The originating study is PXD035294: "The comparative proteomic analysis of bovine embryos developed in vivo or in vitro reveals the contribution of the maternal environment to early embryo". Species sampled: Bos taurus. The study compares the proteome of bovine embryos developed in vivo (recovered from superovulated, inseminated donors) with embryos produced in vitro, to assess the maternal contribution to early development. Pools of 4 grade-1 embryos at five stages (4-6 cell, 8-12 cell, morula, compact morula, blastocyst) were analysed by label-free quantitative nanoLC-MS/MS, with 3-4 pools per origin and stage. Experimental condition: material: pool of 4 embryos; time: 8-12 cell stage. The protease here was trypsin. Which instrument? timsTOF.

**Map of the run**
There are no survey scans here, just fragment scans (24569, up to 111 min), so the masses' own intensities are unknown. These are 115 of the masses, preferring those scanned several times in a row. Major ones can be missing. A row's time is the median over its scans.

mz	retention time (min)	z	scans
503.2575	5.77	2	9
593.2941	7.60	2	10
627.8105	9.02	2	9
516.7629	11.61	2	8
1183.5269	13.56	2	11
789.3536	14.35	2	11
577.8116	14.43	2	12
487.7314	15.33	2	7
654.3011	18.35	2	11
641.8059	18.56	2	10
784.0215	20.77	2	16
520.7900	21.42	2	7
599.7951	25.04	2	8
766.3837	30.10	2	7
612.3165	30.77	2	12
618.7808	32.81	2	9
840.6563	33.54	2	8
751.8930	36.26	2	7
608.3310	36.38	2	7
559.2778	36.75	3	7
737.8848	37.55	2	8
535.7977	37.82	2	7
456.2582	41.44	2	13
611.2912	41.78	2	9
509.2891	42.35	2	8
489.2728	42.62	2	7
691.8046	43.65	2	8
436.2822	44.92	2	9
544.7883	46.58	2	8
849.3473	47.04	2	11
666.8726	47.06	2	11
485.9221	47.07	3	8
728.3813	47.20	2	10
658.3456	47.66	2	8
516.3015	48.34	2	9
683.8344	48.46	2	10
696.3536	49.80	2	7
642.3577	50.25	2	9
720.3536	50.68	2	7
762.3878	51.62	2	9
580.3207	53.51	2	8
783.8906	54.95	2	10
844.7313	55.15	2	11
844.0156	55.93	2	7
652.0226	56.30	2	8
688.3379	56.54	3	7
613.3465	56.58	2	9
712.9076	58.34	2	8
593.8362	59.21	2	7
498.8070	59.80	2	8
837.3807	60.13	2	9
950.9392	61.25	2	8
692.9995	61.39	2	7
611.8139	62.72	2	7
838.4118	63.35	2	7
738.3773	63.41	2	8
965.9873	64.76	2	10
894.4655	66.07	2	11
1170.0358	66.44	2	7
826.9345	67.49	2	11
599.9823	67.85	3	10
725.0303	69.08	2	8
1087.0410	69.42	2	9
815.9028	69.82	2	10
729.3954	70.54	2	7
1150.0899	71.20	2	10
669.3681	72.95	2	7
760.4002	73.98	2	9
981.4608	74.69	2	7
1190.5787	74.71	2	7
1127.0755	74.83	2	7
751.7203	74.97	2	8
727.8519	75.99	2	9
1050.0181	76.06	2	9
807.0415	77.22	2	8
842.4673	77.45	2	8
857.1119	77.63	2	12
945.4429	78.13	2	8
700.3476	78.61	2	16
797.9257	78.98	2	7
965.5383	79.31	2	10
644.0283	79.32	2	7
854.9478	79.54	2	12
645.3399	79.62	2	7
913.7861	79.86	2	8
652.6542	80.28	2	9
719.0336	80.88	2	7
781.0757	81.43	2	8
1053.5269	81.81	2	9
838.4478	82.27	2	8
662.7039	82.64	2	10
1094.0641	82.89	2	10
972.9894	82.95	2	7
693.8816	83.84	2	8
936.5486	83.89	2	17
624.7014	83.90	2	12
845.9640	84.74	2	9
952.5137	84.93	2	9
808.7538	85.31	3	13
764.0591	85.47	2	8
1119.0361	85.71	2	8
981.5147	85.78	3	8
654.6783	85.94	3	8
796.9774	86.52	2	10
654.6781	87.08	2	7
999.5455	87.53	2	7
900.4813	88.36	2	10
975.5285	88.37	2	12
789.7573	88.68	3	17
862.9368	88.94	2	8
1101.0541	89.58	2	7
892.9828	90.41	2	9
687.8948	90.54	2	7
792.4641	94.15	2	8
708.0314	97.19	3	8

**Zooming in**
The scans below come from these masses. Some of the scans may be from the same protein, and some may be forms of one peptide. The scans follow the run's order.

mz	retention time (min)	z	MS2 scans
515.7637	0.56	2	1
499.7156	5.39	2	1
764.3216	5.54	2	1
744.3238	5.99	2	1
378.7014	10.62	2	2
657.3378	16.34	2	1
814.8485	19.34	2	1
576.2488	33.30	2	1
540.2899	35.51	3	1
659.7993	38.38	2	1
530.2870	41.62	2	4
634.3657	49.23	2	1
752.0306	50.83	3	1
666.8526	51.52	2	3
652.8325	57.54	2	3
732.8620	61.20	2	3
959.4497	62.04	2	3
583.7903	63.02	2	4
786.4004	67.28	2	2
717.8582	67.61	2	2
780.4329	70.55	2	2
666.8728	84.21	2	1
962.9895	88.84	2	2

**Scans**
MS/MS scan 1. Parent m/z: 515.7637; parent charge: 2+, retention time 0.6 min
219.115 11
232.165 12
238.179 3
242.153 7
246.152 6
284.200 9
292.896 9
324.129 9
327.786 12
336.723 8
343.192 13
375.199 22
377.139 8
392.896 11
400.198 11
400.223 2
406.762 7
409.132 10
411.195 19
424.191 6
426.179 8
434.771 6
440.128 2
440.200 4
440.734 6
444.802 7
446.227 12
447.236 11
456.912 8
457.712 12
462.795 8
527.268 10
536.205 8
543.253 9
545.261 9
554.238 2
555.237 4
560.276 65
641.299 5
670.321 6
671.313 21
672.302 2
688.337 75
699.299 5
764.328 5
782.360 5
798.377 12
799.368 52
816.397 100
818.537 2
Fragment matches: 246.152 [y2], 343.192 [b3], 375.199 [y3], 446.227 [y4], 543.253 [y5-NH3], 560.276 [y5], 670.321 [y6-H2O], 671.313 [y6-NH3], 688.337 [y6], 798.377 [y7-H2O], 799.368 [y7-NH3], 816.397 [y7]
Sequences that fit:
1. TLQQNAEAR (very strong, 99%)
From: BAG family molecular chaperone regulator 2 (BAG2, Q3ZBG5)

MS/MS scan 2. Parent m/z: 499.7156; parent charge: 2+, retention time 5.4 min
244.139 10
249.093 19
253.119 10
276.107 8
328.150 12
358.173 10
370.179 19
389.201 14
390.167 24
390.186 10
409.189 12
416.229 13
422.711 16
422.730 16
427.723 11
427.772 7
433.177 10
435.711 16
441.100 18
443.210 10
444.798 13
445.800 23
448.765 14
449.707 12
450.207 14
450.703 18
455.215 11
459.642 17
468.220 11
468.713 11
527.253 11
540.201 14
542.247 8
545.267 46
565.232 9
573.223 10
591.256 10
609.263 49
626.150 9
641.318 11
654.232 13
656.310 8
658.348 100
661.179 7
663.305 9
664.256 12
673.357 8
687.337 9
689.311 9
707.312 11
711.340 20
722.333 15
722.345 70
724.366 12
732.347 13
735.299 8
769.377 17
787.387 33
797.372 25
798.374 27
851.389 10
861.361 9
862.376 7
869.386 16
Fragment matches: 244.139 [y2-H2O], 390.167 [b3], 409.189 [y3], 545.267 [y5-CH4SO], 591.256 [y5-H2O], 609.263 [y5], 658.348 [y6-CH4SO], 722.345 [y6], 787.387 [y7-CH4SO], 851.389 [y7]
Sequences that fit:
1. M[Oxidation]ELEAM[Oxidation]SR (very strong, 99%)
From: Dolichyl-diphosphooligosaccharide--protein glycosyltransferase subunit TMEM258 (TMEM258, Q32P84)

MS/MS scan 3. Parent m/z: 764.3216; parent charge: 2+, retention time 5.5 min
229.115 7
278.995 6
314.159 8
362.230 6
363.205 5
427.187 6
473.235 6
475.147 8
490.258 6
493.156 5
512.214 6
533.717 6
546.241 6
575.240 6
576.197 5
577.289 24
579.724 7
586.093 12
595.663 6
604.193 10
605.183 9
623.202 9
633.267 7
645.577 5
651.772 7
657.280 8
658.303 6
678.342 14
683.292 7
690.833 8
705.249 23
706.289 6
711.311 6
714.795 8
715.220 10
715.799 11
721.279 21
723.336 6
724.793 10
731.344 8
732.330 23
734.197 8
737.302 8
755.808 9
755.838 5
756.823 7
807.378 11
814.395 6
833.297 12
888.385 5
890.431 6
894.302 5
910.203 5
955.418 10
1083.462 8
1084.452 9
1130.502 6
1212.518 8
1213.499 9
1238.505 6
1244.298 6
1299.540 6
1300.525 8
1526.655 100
Fragment matches: 229.115 [b2], 427.187 [b4-H2O], 473.235 [y5-NH3], 490.258 [y5], 533.717 [y10-NH3++], 577.289 [y6], 678.342 [y7], 706.289 [y13-NH3++], 714.795 [y13++], 721.279 [b6], 732.330 [p-CH4SO++], 755.808 [p-NH3++], 807.378 [y8], 1083.462 [y10], 1212.518 [y11], 1299.540 [y12]
Sequences that fit:
1. VESEEM[Oxidation]ETSQAGSK (very strong, 99%)
From: Heat shock 70 kDa protein 4 (HSPA4, E1BBY7)

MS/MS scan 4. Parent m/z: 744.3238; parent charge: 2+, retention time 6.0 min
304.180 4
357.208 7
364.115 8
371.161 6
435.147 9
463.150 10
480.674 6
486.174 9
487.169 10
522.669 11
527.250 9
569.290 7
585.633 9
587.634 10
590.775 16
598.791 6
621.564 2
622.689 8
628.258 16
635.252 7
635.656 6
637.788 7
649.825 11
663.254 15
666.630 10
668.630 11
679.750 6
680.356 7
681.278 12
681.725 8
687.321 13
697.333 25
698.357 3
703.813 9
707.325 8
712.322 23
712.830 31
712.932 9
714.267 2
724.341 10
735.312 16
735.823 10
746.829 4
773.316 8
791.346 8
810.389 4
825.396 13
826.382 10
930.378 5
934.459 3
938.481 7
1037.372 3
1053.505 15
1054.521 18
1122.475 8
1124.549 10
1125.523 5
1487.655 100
Fragment matches: 364.115 [b3], 435.147 [b4], 463.150 [internal EM[Oxidation]AD], 527.250 [y8++], 569.290 [y4], 663.254 [b6], 697.333 [y5], 735.312 [p-H2O++], 735.823 [p-NH3++], 773.316 [b7-H2O], 825.396 [y6], 938.481 [y7], 1053.505 [y8], 1124.549 [y9], 1487.655 [p]
Sequences that fit:
1. SEM[Oxidation]ADLQQEHQR (very strong, 99%)
From: Kinesin-like protein (KIF3A, A0AAA9SBD2)

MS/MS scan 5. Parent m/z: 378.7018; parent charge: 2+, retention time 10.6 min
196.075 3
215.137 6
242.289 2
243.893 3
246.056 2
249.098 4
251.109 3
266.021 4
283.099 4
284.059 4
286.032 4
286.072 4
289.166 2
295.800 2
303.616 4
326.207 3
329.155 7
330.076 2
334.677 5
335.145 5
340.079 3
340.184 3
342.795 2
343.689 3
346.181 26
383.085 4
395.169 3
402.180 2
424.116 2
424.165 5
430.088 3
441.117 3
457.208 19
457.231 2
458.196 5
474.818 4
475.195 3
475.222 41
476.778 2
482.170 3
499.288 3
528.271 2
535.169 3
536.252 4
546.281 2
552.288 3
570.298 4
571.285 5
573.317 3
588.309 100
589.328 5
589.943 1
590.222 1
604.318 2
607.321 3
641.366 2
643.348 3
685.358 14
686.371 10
Fragment matches: 329.155 [y3-NH3], 340.184 [internal PIE], 346.181 [y3], 457.208 [y4-H2O], 458.196 [y4-NH3], 475.222 [y4], 570.298 [y5-H2O], 571.285 [y5-NH3], 588.309 [y5], 685.358 [y6]
Sequences that fit:
1. APIEGNR (very strong, 99%)
From: E3 ubiquitin-protein ligase UHRF1 (UHRF1, A7E320)

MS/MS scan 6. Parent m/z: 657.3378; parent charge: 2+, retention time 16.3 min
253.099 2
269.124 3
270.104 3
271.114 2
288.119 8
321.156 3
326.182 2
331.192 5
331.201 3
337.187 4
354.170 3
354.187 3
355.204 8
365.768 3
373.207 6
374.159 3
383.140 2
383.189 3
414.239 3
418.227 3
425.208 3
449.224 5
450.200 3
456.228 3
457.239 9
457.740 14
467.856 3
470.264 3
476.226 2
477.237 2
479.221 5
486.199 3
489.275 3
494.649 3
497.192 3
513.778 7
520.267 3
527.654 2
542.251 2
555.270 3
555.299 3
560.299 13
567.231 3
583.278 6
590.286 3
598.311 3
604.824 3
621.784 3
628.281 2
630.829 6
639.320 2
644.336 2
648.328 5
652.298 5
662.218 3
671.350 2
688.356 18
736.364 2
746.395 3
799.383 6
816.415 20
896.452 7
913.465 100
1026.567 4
Fragment matches: 270.104 [b3-H2O], 288.119 [b3], 331.201 [y3], 383.189 [b4-H2O], 418.227 [y4], 457.239 [y9++], 489.275 [y5], 513.778 [y10++], 555.299 [y11-H2O++], 560.299 [y6], 583.278 [internal PQQAAS], 648.328 [p-H2O++], 688.356 [y7], 736.364 [b7-H2O], 799.383 [y8-NH3], 816.415 [y8], 896.452 [b9], 913.465 [y9], 1026.567 [y10]
Sequences that fit:
1. EGTLPQQAASSPK (very strong, 99%)
From: MAP7 domain containing 2 (MAP7D2, A0AAA9SFZ5)

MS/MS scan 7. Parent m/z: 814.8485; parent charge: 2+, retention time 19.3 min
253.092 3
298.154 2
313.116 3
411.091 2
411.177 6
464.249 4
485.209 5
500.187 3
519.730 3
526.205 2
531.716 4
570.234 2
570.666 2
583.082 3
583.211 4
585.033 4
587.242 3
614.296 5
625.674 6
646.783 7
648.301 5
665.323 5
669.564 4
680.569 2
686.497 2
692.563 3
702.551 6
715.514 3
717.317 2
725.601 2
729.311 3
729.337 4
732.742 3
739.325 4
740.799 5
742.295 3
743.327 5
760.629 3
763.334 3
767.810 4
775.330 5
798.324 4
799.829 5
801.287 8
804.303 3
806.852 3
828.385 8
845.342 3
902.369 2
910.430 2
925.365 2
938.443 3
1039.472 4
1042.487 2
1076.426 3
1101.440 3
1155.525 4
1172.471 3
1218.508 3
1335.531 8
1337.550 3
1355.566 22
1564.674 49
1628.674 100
Fragment matches: 411.177 [b3], 464.249 [y4-CH4SO], 526.205 [b4], 665.323 [y6-CH4SO], 729.311 [y6], 801.287 [b6], 828.385 [y7], 938.443 [y8-H2O], 1101.440 [b9], 1172.471 [b10], 1218.508 [y10], 1335.531 [b11], 1337.550 [y11-H2O], 1355.566 [y11], 1628.674 [p]
Sequences that fit:
1. SWHDM[Oxidation]QVSNAYM[Oxidation]K (very strong, 99%)
From: TPD52 like 2 (TPD52L2, A0AAA9S8Y0)

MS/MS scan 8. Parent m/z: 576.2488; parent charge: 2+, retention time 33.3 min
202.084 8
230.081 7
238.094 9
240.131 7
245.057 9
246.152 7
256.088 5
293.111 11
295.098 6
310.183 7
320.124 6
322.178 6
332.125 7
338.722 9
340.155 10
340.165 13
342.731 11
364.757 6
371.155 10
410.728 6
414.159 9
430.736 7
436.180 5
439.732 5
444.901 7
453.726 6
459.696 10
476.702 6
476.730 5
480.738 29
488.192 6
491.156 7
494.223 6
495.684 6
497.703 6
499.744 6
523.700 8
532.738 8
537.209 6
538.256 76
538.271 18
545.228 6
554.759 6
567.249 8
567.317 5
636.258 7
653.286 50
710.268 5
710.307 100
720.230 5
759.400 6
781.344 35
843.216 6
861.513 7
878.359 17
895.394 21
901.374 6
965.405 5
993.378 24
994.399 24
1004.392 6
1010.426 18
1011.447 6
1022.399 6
Fragment matches: 246.152 [y2], 293.111 [internal YE], 371.155 [b3], 538.256 [y4], 567.249 [p-H2O++], 636.258 [y5-NH3], 653.286 [y5], 710.307 [y6], 781.344 [y7], 878.359 [y8-NH3], 895.394 [y8], 993.378 [y9-NH3], 1010.426 [y9]
Sequences that fit:
1. [Acetyl]-VDNAGDYEAR (very strong, 99%)
From: Oocyte-expressed protein homolog (OOEP, A0JNQ6)

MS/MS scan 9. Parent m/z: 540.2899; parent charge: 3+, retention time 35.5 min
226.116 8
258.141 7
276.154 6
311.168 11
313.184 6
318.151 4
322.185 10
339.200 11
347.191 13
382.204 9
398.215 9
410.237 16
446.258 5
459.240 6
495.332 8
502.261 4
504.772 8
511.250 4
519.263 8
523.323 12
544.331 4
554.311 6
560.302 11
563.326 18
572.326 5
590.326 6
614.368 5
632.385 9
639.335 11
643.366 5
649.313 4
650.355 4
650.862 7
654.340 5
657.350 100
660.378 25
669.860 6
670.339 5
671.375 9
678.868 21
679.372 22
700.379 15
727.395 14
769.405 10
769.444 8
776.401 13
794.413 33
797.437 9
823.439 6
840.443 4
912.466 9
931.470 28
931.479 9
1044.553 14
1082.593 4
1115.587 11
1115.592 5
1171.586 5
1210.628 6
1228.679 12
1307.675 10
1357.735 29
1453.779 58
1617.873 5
Fragment matches: nothing assigned
Sequences that fit: no peptide assigned

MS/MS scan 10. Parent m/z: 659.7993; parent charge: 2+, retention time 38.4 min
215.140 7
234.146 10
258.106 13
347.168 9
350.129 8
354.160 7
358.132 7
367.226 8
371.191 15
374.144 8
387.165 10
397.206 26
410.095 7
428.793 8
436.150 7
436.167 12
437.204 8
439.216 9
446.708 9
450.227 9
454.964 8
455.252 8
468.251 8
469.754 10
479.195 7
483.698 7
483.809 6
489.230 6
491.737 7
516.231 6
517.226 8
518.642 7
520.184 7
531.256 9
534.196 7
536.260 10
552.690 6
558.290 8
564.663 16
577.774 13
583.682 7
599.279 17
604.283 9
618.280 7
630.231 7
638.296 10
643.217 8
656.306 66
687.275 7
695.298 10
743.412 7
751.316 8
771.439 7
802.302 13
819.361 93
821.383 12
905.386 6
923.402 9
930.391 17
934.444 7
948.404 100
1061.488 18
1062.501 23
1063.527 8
Fragment matches: 234.146 [y2], 258.106 [b3], 371.191 [b4], 397.206 [y3], 450.227 [y4-H2O], 468.251 [y4], 531.256 [y9++], 599.279 [y5], 638.296 [y6-H2O], 656.306 [y6], 819.361 [y7], 930.391 [y8-H2O], 948.404 [y8], 1061.488 [y9], 1062.501 [y9 isotope]
Sequences that fit:
1. GAEIEYGMAYSK (very strong, 99%)
From: Myeloid-derived growth factor (MYDGF, P62248)

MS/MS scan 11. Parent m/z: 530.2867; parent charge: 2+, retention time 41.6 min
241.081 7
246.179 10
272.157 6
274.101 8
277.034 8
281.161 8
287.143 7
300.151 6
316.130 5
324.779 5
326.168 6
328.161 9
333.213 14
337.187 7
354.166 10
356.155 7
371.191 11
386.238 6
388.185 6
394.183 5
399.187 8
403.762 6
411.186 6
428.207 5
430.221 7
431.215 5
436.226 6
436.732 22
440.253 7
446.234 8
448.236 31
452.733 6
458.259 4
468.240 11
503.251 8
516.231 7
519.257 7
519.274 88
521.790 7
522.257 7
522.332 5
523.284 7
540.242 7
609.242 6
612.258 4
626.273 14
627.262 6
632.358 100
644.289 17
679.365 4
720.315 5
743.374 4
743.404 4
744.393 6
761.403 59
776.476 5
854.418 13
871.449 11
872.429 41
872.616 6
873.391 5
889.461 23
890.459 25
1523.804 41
Fragment matches: 246.179 [y2], 274.101 [internal ADS], 281.161 [b3-H2O], 333.213 [y3], 371.191 [internal LQE], 411.186 [b4-NH3], 428.207 [b4], 430.221 [y4-H2O], 431.215 [y4-NH3], 436.226 [y8-H2O++], 448.236 [y4], 519.274 [y5], 523.284 [b5-H2O], 632.358 [y6], 743.404 [y7-H2O], 761.403 [y7], 871.449 [y8-H2O], 872.429 [y8-NH3], 889.461 [y8], 890.459 [y8 isotope]
Sequences that fit:
1. GLQEIADSVK (very strong, 99%)
From: Pyruvate dehydrogenase protein X component (PDHX, P22439)

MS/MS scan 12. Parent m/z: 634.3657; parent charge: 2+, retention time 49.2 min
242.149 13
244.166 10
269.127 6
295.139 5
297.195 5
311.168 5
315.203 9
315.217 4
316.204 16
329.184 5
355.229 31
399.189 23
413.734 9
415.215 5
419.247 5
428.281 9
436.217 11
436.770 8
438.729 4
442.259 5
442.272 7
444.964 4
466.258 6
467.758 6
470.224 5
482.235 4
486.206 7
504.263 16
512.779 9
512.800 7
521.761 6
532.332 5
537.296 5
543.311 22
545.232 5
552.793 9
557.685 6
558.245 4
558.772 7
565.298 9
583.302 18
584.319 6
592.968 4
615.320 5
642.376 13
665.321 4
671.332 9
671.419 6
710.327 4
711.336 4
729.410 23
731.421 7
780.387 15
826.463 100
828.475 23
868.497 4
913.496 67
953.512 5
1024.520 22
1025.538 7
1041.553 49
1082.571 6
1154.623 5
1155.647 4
Fragment matches: 242.149 [internal LQ], 244.166 [y2], 315.203 [y3], 355.229 [b3], 413.734 [y8++], 415.215 [internal SVDI], 428.281 [y4], 442.272 [b4], 512.779 [y10-NH3++], 543.311 [y5], 583.302 [internal PSVDIA], 642.376 [y6], 729.410 [y7], 826.463 [y8], 913.496 [y9], 953.512 [b9], 1024.520 [y10-NH3], 1041.553 [y10], 1154.623 [y11]
Sequences that fit:
1. LLQSPSVDIAPK (very strong, 99%)
From: Sodium-coupled neutral amino acid transporter 7 (SLC38A7, A7E3U5)

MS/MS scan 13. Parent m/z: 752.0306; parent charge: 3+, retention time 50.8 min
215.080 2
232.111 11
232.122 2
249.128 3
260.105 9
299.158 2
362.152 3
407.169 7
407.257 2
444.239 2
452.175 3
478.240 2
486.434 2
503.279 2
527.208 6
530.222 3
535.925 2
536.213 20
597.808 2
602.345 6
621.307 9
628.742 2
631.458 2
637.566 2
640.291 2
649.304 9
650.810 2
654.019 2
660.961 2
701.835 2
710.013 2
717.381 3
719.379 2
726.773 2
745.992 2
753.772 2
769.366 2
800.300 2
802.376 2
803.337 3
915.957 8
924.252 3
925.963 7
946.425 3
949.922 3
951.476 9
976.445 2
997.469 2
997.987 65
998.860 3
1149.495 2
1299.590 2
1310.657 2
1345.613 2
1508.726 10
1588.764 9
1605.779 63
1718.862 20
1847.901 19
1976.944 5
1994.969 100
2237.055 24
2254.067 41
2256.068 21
Fragment matches: 232.111 [a2], 260.105 [b2], 407.169 [b3], 478.240 [internal DKPH], 503.279 [y4], 527.208 [internal PAEND], 536.213 [b4], 597.808 [y10++], 602.345 [y5], 621.307 [a5], 649.304 [b5], 717.381 [y6], 769.366 [b13++], 946.425 [b8], 951.476 [y8], 997.469 [b17++], 997.987 [y17++], 1508.726 [y13], 1588.764 [y14-NH3], 1605.779 [y14], 1718.862 [y15], 1847.901 [y16], 1976.944 [y17-H2O], 1994.969 [y17], 2254.067 [p]
Sequences that fit:
1. C[Carbamidomethyl]VFELPAENDKPHDVEINK (very strong, 99%)
From: Vesicle-associated membrane protein-associated protein B (VAPB, A2VDZ9)

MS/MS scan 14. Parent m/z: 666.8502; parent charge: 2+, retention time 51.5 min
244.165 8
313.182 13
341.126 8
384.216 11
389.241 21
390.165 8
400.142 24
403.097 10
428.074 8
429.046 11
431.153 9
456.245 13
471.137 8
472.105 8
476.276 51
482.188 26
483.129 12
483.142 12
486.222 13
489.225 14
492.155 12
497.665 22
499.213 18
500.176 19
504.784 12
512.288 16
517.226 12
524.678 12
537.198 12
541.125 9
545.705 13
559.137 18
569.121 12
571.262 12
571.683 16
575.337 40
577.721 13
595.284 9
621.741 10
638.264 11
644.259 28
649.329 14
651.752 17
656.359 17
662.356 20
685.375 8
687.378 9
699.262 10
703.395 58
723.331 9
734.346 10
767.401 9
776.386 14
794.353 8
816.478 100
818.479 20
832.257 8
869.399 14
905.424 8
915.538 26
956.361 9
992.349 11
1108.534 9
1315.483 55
Fragment matches: 400.142 [b4-H2O], 456.245 [internal VIQD], 489.225 [a5], 499.213 [b5-H2O], 517.226 [b5], 575.337 [y5], 703.395 [y6], 816.478 [y7], 915.538 [y8]
Sequences that fit:
1. SDSQVIQDISLK (strong, 90%)
From: DENN domain containing 10 (DENND10, A0ABI0NIS7)

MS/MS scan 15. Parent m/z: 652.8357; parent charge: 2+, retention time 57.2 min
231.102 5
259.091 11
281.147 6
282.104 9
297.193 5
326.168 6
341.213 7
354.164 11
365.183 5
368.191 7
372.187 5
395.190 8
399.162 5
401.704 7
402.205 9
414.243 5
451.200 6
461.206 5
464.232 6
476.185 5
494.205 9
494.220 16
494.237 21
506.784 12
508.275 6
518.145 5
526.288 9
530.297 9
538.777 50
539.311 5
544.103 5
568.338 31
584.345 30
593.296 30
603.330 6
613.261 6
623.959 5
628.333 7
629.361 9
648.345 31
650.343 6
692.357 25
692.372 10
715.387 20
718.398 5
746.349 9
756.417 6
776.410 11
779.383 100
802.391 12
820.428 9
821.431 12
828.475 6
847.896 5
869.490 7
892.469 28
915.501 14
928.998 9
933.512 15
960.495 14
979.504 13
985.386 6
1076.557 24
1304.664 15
Fragment matches: 326.168 [b3], 395.190 [b4-H2O], 506.784 [y10-CH4SO++], 508.275 [b5-H2O], 526.288 [b5], 538.777 [y10++], 584.345 [y6-CH4SO], 648.345 [y6], 715.387 [y7-CH4SO], 779.383 [y7], 828.475 [y8-CH4SO], 892.469 [y8], 915.501 [y9-CH4SO], 979.504 [y9], 1076.557 [y10], 1304.664 [p]
Sequences that fit:
1. IDPSIMGGM[Oxidation]IVR (strong, 90%)
From: ATP synthase peripheral stalk subunit OSCP, mitochondrial (ATP5PO, P13621)

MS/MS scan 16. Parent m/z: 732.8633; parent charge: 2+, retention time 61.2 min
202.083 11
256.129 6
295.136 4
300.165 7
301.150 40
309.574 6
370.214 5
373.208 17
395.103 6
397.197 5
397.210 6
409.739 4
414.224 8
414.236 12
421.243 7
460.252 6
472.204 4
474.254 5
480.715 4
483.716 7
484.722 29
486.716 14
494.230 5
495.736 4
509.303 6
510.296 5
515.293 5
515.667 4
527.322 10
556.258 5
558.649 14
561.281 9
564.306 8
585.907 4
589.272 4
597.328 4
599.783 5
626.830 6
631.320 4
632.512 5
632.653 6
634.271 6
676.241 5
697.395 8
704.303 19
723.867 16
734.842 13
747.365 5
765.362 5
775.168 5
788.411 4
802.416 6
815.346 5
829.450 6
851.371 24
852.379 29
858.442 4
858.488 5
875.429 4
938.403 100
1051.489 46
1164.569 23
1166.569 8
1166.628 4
Fragment matches: 202.083 [b2], 301.150 [b3], 373.208 [y3], 397.210 [b4-NH3], 414.236 [b4], 474.254 [y4], 509.303 [b5-H2O], 510.296 [b5-NH3], 527.322 [b5], 589.272 [y5], 597.328 [b6-NH3], 704.303 [y6], 723.867 [p-H2O++], 851.371 [y7], 858.442 [b8-H2O], 938.403 [y8], 1051.489 [y9], 1164.569 [y10]
Sequences that fit:
1. SNVLLSFDDTPEK (very strong, 99%)
From: Tuberin (TSC2, A0A3Q1MMP5)

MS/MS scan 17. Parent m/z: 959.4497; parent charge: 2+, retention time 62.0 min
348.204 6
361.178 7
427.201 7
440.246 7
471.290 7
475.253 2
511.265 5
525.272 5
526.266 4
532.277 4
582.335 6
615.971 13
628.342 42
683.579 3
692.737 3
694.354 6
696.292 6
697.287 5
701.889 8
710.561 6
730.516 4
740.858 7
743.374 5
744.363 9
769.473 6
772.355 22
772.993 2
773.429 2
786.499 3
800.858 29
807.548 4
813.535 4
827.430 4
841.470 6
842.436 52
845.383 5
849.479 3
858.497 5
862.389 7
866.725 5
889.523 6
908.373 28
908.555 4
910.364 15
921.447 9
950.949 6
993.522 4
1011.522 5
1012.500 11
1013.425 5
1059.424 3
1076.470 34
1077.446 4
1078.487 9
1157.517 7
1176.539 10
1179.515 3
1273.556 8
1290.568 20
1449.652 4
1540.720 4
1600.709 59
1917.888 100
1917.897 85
Fragment matches: 361.178 [y3], 511.265 [b6-H2O], 628.342 [b7], 696.292 [y6], 743.374 [b8], 772.355 [y15++], 800.858 [y16++], 842.436 [b9], 908.373 [y8], 950.949 [p-NH3++], 1059.424 [y10-NH3], 1076.470 [y10], 1157.517 [y11-H2O], 1273.556 [y12-NH3], 1290.568 [y12], 1600.709 [y16], 1917.888 [p]
Sequences that fit:
1. GFIGPGVDVPAPDM[Oxidation]STGER (strong, 90%)
From: Glutamate dehydrogenase 1, mitochondrial (GLUD1, P00366)

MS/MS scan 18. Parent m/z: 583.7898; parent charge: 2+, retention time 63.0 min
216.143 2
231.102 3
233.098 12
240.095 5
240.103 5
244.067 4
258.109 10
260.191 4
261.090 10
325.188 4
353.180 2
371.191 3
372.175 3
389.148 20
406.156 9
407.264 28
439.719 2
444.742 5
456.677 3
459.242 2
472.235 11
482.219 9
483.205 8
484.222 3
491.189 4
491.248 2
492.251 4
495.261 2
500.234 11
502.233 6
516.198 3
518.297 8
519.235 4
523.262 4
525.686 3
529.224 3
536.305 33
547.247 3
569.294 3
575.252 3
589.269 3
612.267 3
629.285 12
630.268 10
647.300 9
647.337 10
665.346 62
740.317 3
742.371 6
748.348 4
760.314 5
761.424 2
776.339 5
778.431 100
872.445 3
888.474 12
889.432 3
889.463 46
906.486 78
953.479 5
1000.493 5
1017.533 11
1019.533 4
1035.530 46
Fragment matches: 240.095 [internal EQ-H2O], 258.109 [internal EQ], 261.090 [b2], 353.180 [internal EQL-H2O], 371.191 [internal EQL], 372.175 [internal LEE], 389.148 [b3], 406.156 [internal EEF], 407.264 [y3], 444.742 [y7-H2O++], 484.222 [b4-H2O], 500.234 [internal EQLE], 502.233 [b4], 518.297 [y4-H2O], 536.305 [y4], 647.337 [y5-H2O], 665.346 [y5], 760.314 [b6], 778.431 [y6], 888.474 [y7-H2O], 889.463 [y7-NH3], 906.486 [y7], 1035.530 [y8]
Sequences that fit:
1. MEQLEEFLK (very strong, 99%)
From: Oocyte-expressed protein homolog (OOEP, A0JNQ6)

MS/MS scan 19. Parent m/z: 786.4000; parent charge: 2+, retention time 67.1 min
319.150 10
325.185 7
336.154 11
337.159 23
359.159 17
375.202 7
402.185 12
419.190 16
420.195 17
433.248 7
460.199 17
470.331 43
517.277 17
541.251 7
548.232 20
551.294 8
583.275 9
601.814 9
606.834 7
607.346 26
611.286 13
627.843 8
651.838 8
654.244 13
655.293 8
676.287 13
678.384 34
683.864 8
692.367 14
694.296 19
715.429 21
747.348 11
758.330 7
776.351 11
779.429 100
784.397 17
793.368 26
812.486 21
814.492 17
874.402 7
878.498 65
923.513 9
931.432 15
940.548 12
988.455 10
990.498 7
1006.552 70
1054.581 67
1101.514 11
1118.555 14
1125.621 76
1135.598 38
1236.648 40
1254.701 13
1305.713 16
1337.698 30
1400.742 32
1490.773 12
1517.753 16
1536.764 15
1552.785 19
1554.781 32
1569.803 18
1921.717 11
Fragment matches: 336.154 [b3], 419.190 [b4-H2O], 460.199 [internal TTEQ], 548.232 [b5-H2O], 607.346 [y5], 676.287 [b6-H2O], 678.384 [y6], 694.296 [b6], 715.429 [y7-CH4SO], 776.351 [b7-NH3], 779.429 [y7], 793.368 [b7], 878.498 [y8], 1006.552 [y9], 1135.598 [y10], 1236.648 [y11], 1337.698 [y12]
Sequences that fit:
1. SFTTEQVTAM[Oxidation]LLSK (very strong, 99%)
From: Heat shock 70 kDa protein 4 (HSPA4, E1BBY7)
Looks chimeric with: AVFQANQDNLPILK, 2+, precursor 785.93. Ions: 470.331 [y4], 517.277 [b5], 812.486 [y7], 874.402 [b8], 940.548 [y8], 1054.581 [y9], 1125.621 [y10], 1400.742 [y12]

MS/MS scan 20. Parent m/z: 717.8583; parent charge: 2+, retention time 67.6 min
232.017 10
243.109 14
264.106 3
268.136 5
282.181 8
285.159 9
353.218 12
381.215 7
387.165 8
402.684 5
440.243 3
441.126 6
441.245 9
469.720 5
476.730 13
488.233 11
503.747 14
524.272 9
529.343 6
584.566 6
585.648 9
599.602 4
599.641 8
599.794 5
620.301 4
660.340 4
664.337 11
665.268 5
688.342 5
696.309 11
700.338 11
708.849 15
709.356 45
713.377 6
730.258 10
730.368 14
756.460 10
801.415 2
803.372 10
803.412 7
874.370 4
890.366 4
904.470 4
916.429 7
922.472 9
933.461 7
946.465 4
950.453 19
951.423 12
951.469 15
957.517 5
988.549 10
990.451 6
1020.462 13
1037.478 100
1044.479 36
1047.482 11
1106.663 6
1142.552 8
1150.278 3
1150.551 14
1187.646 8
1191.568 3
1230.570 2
Fragment matches: 285.159 [b3], 381.215 [b4-NH3], 488.233 [y4], 688.342 [y6], 708.849 [p-H2O++], 709.356 [p-NH3++], 803.372 [y7], 950.453 [y8], 1020.462 [y9-NH3], 1037.478 [y9], 1142.552 [b11-NH3], 1150.551 [y10]
Sequences that fit:
1. QGVLSFDLSDPEK (very strong, 99%)
From: Trafficking protein particle complex subunit 11 (TRAPPC11, A6QLC7)

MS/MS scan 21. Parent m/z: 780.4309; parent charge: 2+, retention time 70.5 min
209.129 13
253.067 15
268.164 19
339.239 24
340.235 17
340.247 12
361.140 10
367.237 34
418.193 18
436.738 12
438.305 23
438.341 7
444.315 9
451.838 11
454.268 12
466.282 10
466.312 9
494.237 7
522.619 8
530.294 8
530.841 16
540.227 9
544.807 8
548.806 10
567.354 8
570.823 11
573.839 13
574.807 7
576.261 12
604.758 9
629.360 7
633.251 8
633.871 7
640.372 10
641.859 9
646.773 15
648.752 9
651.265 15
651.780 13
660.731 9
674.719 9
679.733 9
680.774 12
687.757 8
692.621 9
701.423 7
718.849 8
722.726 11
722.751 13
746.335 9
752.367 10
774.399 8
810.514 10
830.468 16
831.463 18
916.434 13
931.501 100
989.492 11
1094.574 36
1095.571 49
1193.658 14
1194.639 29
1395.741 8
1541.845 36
Fragment matches: 268.164 [b3], 339.239 [a4], 367.237 [b4], 444.315 [y4], 629.360 [b6], 701.423 [y6], 830.468 [y7], 931.501 [y8], 1094.574 [y9], 1095.571 [y9 isotope], 1193.658 [y10], 1395.741 [b13-H2O]
Sequences that fit:
1. GPLVVYTEEQLALK (very strong, 99%)
From: Cordon-bleu WH2 repeat protein like 1 (COBLL1, A0A3Q1NNE9)

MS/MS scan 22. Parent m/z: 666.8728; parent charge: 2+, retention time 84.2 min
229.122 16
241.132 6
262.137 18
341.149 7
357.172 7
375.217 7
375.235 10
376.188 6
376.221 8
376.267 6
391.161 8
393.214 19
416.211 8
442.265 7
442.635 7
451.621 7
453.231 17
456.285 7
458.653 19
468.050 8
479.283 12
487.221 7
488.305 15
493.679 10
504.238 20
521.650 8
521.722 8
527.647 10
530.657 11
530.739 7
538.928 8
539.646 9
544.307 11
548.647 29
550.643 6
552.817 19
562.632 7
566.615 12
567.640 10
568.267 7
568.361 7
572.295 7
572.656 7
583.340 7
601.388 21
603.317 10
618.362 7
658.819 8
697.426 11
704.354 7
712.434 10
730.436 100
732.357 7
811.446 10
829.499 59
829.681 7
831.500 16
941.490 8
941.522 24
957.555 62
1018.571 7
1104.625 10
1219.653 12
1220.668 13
Fragment matches: 229.122 [b2], 262.137 [y2], 357.172 [internal QVE], 375.217 [y3], 376.188 [b3], 391.161 [internal DFQ], 479.283 [y8++], 487.221 [b4-NH3], 488.305 [y4], 504.238 [b4], 544.307 [y9-NH3++], 552.817 [y9++], 601.388 [y5], 603.317 [b5], 704.354 [a6], 712.434 [y6-H2O], 730.436 [y6], 732.357 [b6], 829.499 [y7], 941.490 [b8-NH3], 957.555 [y8], 1104.625 [y9], 1219.653 [y10]
Sequences that fit:
1. LDFQVELLLDK (very strong, 99%)
From: Integrin alpha-V (ITGAV, P80746)

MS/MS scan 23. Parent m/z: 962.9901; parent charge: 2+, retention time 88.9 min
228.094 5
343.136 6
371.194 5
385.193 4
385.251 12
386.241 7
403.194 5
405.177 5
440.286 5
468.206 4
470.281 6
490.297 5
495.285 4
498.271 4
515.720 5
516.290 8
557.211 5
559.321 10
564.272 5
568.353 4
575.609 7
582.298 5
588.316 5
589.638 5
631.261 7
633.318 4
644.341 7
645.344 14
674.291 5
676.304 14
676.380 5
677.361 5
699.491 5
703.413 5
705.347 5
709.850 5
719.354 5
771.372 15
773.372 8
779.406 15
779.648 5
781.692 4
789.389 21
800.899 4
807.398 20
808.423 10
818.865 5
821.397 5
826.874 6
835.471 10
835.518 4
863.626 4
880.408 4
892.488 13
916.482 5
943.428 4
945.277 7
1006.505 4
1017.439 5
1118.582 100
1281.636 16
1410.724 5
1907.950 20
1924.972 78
Fragment matches: 385.251 [b4], 498.271 [b5-H2O], 516.290 [b5], 559.321 [y5], 644.341 [b6], 705.347 [y12++], 779.406 [a7], 789.389 [b7-H2O], 807.398 [b7], 821.397 [y14++], 835.471 [y7], 892.488 [y8], 1118.582 [y10], 1281.636 [y11], 1924.972 [p]
Sequences that fit:
1. LGLTMQYPEGYLEALAR (very strong, 99%)
From: E3 ubiquitin-protein ligase UHRF1 (UHRF1, A7E320)

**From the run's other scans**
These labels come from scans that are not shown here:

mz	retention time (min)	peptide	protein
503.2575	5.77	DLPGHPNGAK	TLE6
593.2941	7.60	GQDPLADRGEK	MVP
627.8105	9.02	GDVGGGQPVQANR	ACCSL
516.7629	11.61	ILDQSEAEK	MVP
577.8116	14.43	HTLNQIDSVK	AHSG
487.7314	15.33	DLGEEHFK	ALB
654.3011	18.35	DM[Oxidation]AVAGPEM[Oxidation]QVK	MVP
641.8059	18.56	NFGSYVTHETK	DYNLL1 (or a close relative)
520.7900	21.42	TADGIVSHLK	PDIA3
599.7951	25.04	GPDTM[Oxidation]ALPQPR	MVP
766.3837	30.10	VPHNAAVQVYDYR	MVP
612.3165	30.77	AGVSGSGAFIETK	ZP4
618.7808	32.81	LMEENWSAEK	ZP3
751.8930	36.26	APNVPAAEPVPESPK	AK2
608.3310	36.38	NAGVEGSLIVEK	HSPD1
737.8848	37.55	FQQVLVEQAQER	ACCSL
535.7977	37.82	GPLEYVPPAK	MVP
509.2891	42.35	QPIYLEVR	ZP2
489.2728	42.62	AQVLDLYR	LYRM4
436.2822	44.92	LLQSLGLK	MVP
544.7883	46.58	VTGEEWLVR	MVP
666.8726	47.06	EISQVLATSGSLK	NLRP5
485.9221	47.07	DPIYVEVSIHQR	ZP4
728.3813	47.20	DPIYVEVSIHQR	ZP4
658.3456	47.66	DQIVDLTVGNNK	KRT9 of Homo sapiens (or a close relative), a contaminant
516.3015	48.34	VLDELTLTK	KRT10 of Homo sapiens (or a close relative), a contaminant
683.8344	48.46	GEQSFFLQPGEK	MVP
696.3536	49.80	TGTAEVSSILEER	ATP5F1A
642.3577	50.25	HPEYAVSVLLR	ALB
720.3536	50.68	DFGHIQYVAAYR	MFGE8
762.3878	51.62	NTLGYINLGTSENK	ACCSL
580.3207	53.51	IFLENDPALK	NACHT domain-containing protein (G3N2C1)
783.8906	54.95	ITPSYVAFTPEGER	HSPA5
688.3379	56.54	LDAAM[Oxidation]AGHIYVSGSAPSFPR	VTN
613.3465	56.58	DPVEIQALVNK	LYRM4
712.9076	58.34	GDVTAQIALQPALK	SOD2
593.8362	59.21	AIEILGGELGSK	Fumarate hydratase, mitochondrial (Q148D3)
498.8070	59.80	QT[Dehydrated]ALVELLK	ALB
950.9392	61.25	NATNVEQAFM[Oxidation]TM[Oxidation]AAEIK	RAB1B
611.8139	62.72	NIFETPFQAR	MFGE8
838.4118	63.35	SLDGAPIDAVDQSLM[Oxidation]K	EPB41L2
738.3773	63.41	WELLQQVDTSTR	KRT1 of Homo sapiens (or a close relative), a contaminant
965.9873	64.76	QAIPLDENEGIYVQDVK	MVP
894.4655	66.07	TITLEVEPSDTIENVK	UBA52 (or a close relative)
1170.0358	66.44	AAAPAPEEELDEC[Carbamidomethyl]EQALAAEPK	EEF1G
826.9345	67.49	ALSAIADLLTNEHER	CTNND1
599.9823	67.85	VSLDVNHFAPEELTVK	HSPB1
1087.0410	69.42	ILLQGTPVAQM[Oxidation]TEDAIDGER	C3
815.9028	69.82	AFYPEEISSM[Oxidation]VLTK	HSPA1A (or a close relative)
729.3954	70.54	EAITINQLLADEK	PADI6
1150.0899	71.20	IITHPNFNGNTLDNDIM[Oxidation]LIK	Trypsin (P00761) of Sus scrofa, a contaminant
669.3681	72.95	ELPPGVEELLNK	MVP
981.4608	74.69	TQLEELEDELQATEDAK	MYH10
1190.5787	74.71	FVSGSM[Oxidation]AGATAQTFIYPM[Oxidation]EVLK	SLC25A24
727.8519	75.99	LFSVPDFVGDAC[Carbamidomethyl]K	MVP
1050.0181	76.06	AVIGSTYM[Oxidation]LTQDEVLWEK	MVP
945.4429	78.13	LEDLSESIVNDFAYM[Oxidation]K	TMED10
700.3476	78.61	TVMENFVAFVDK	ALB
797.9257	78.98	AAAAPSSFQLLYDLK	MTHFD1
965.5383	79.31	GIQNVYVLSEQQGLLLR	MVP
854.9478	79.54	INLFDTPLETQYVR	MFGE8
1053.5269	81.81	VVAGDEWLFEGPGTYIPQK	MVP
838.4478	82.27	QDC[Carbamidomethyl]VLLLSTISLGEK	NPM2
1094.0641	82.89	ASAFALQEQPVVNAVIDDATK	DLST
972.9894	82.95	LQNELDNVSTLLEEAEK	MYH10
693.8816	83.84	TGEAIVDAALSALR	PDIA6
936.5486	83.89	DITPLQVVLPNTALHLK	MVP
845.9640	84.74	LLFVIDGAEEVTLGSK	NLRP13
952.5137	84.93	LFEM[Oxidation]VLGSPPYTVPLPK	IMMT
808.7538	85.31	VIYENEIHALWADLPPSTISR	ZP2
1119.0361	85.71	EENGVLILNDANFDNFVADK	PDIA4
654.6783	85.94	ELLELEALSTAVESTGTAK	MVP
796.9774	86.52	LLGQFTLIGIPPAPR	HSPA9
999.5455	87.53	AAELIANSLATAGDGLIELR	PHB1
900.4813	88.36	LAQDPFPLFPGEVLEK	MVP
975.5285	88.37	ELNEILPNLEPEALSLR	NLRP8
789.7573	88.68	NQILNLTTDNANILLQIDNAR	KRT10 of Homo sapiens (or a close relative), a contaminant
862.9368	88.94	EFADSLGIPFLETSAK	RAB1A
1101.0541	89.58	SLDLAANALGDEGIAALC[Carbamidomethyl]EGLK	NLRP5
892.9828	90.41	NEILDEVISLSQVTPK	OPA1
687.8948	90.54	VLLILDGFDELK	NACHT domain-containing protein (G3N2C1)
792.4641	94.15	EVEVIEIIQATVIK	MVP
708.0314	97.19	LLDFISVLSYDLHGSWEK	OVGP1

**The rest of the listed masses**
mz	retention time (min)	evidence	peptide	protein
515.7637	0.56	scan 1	TLQQNAEAR	BAG2
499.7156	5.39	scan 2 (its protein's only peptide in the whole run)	M[Oxidation]ELEAM[Oxidation]SR	TMEM258 (rests on one peptide)
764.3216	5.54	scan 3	VESEEM[Oxidation]ETSQAGSK	HSPA4
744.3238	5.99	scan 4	SEM[Oxidation]ADLQQEHQR	KIF3A
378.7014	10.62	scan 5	APIEGNR	UHRF1
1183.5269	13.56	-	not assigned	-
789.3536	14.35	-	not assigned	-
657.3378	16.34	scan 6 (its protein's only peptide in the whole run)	EGTLPQQAASSPK	MAP7D2 (rests on one peptide)
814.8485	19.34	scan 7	SWHDM[Oxidation]QVSNAYM[Oxidation]K	TPD52L2
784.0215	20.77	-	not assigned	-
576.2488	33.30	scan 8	[Acetyl]-VDNAGDYEAR	OOEP
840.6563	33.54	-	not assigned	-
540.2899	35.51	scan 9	not assigned	-
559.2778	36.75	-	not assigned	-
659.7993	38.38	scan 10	GAEIEYGMAYSK	MYDGF
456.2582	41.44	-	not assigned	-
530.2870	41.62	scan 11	GLQEIADSVK	PDHX
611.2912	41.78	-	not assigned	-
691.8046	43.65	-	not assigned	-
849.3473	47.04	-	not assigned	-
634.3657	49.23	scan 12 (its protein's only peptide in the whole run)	LLQSPSVDIAPK	SLC38A7 (rests on one peptide)
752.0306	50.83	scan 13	C[Carbamidomethyl]VFELPAENDKPHDVEINK	VAPB
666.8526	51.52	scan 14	SDSQVIQDISLK	DENND10
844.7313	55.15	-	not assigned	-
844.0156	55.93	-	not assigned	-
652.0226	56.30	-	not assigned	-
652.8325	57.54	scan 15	IDPSIMGGM[Oxidation]IVR	ATP5PO
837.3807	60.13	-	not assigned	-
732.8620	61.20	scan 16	SNVLLSFDDTPEK	TSC2
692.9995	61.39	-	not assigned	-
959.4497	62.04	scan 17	GFIGPGVDVPAPDM[Oxidation]STGER	GLUD1
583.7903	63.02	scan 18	MEQLEEFLK	OOEP
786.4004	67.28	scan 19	SFTTEQVTAM[Oxidation]LLSK	HSPA4
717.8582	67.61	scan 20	QGVLSFDLSDPEK	TRAPPC11
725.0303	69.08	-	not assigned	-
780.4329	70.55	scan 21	GPLVVYTEEQLALK	COBLL1
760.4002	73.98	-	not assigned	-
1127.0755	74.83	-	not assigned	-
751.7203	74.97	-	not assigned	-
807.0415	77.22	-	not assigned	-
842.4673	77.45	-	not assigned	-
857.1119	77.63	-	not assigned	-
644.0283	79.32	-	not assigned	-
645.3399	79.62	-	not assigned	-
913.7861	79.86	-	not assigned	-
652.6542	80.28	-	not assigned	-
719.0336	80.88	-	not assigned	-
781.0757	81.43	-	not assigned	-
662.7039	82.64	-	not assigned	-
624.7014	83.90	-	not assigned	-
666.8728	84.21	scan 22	LDFQVELLLDK	ITGAV
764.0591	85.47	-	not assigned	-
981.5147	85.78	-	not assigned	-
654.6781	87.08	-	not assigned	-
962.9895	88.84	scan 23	LGLTMQYPEGYLEALAR	UHRF1

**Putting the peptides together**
- Scans 3 and 19: 2 peptides of Heat shock 70 kDa protein 4 (HSPA4, E1BBY7). These scans cover residues 111-124 and 544-557 of its 840 residues.
- Scans 5 and 23: 2 peptides of E3 ubiquitin-protein ligase UHRF1 (UHRF1, A7E320). These scans cover residues 552-558 and 605-621 of its 786 residues.
- Scans 8 and 18: 2 peptides of Oocyte-expressed protein homolog (OOEP, A0JNQ6). These scans cover residues 2-11 and 118-126 of its 140 residues.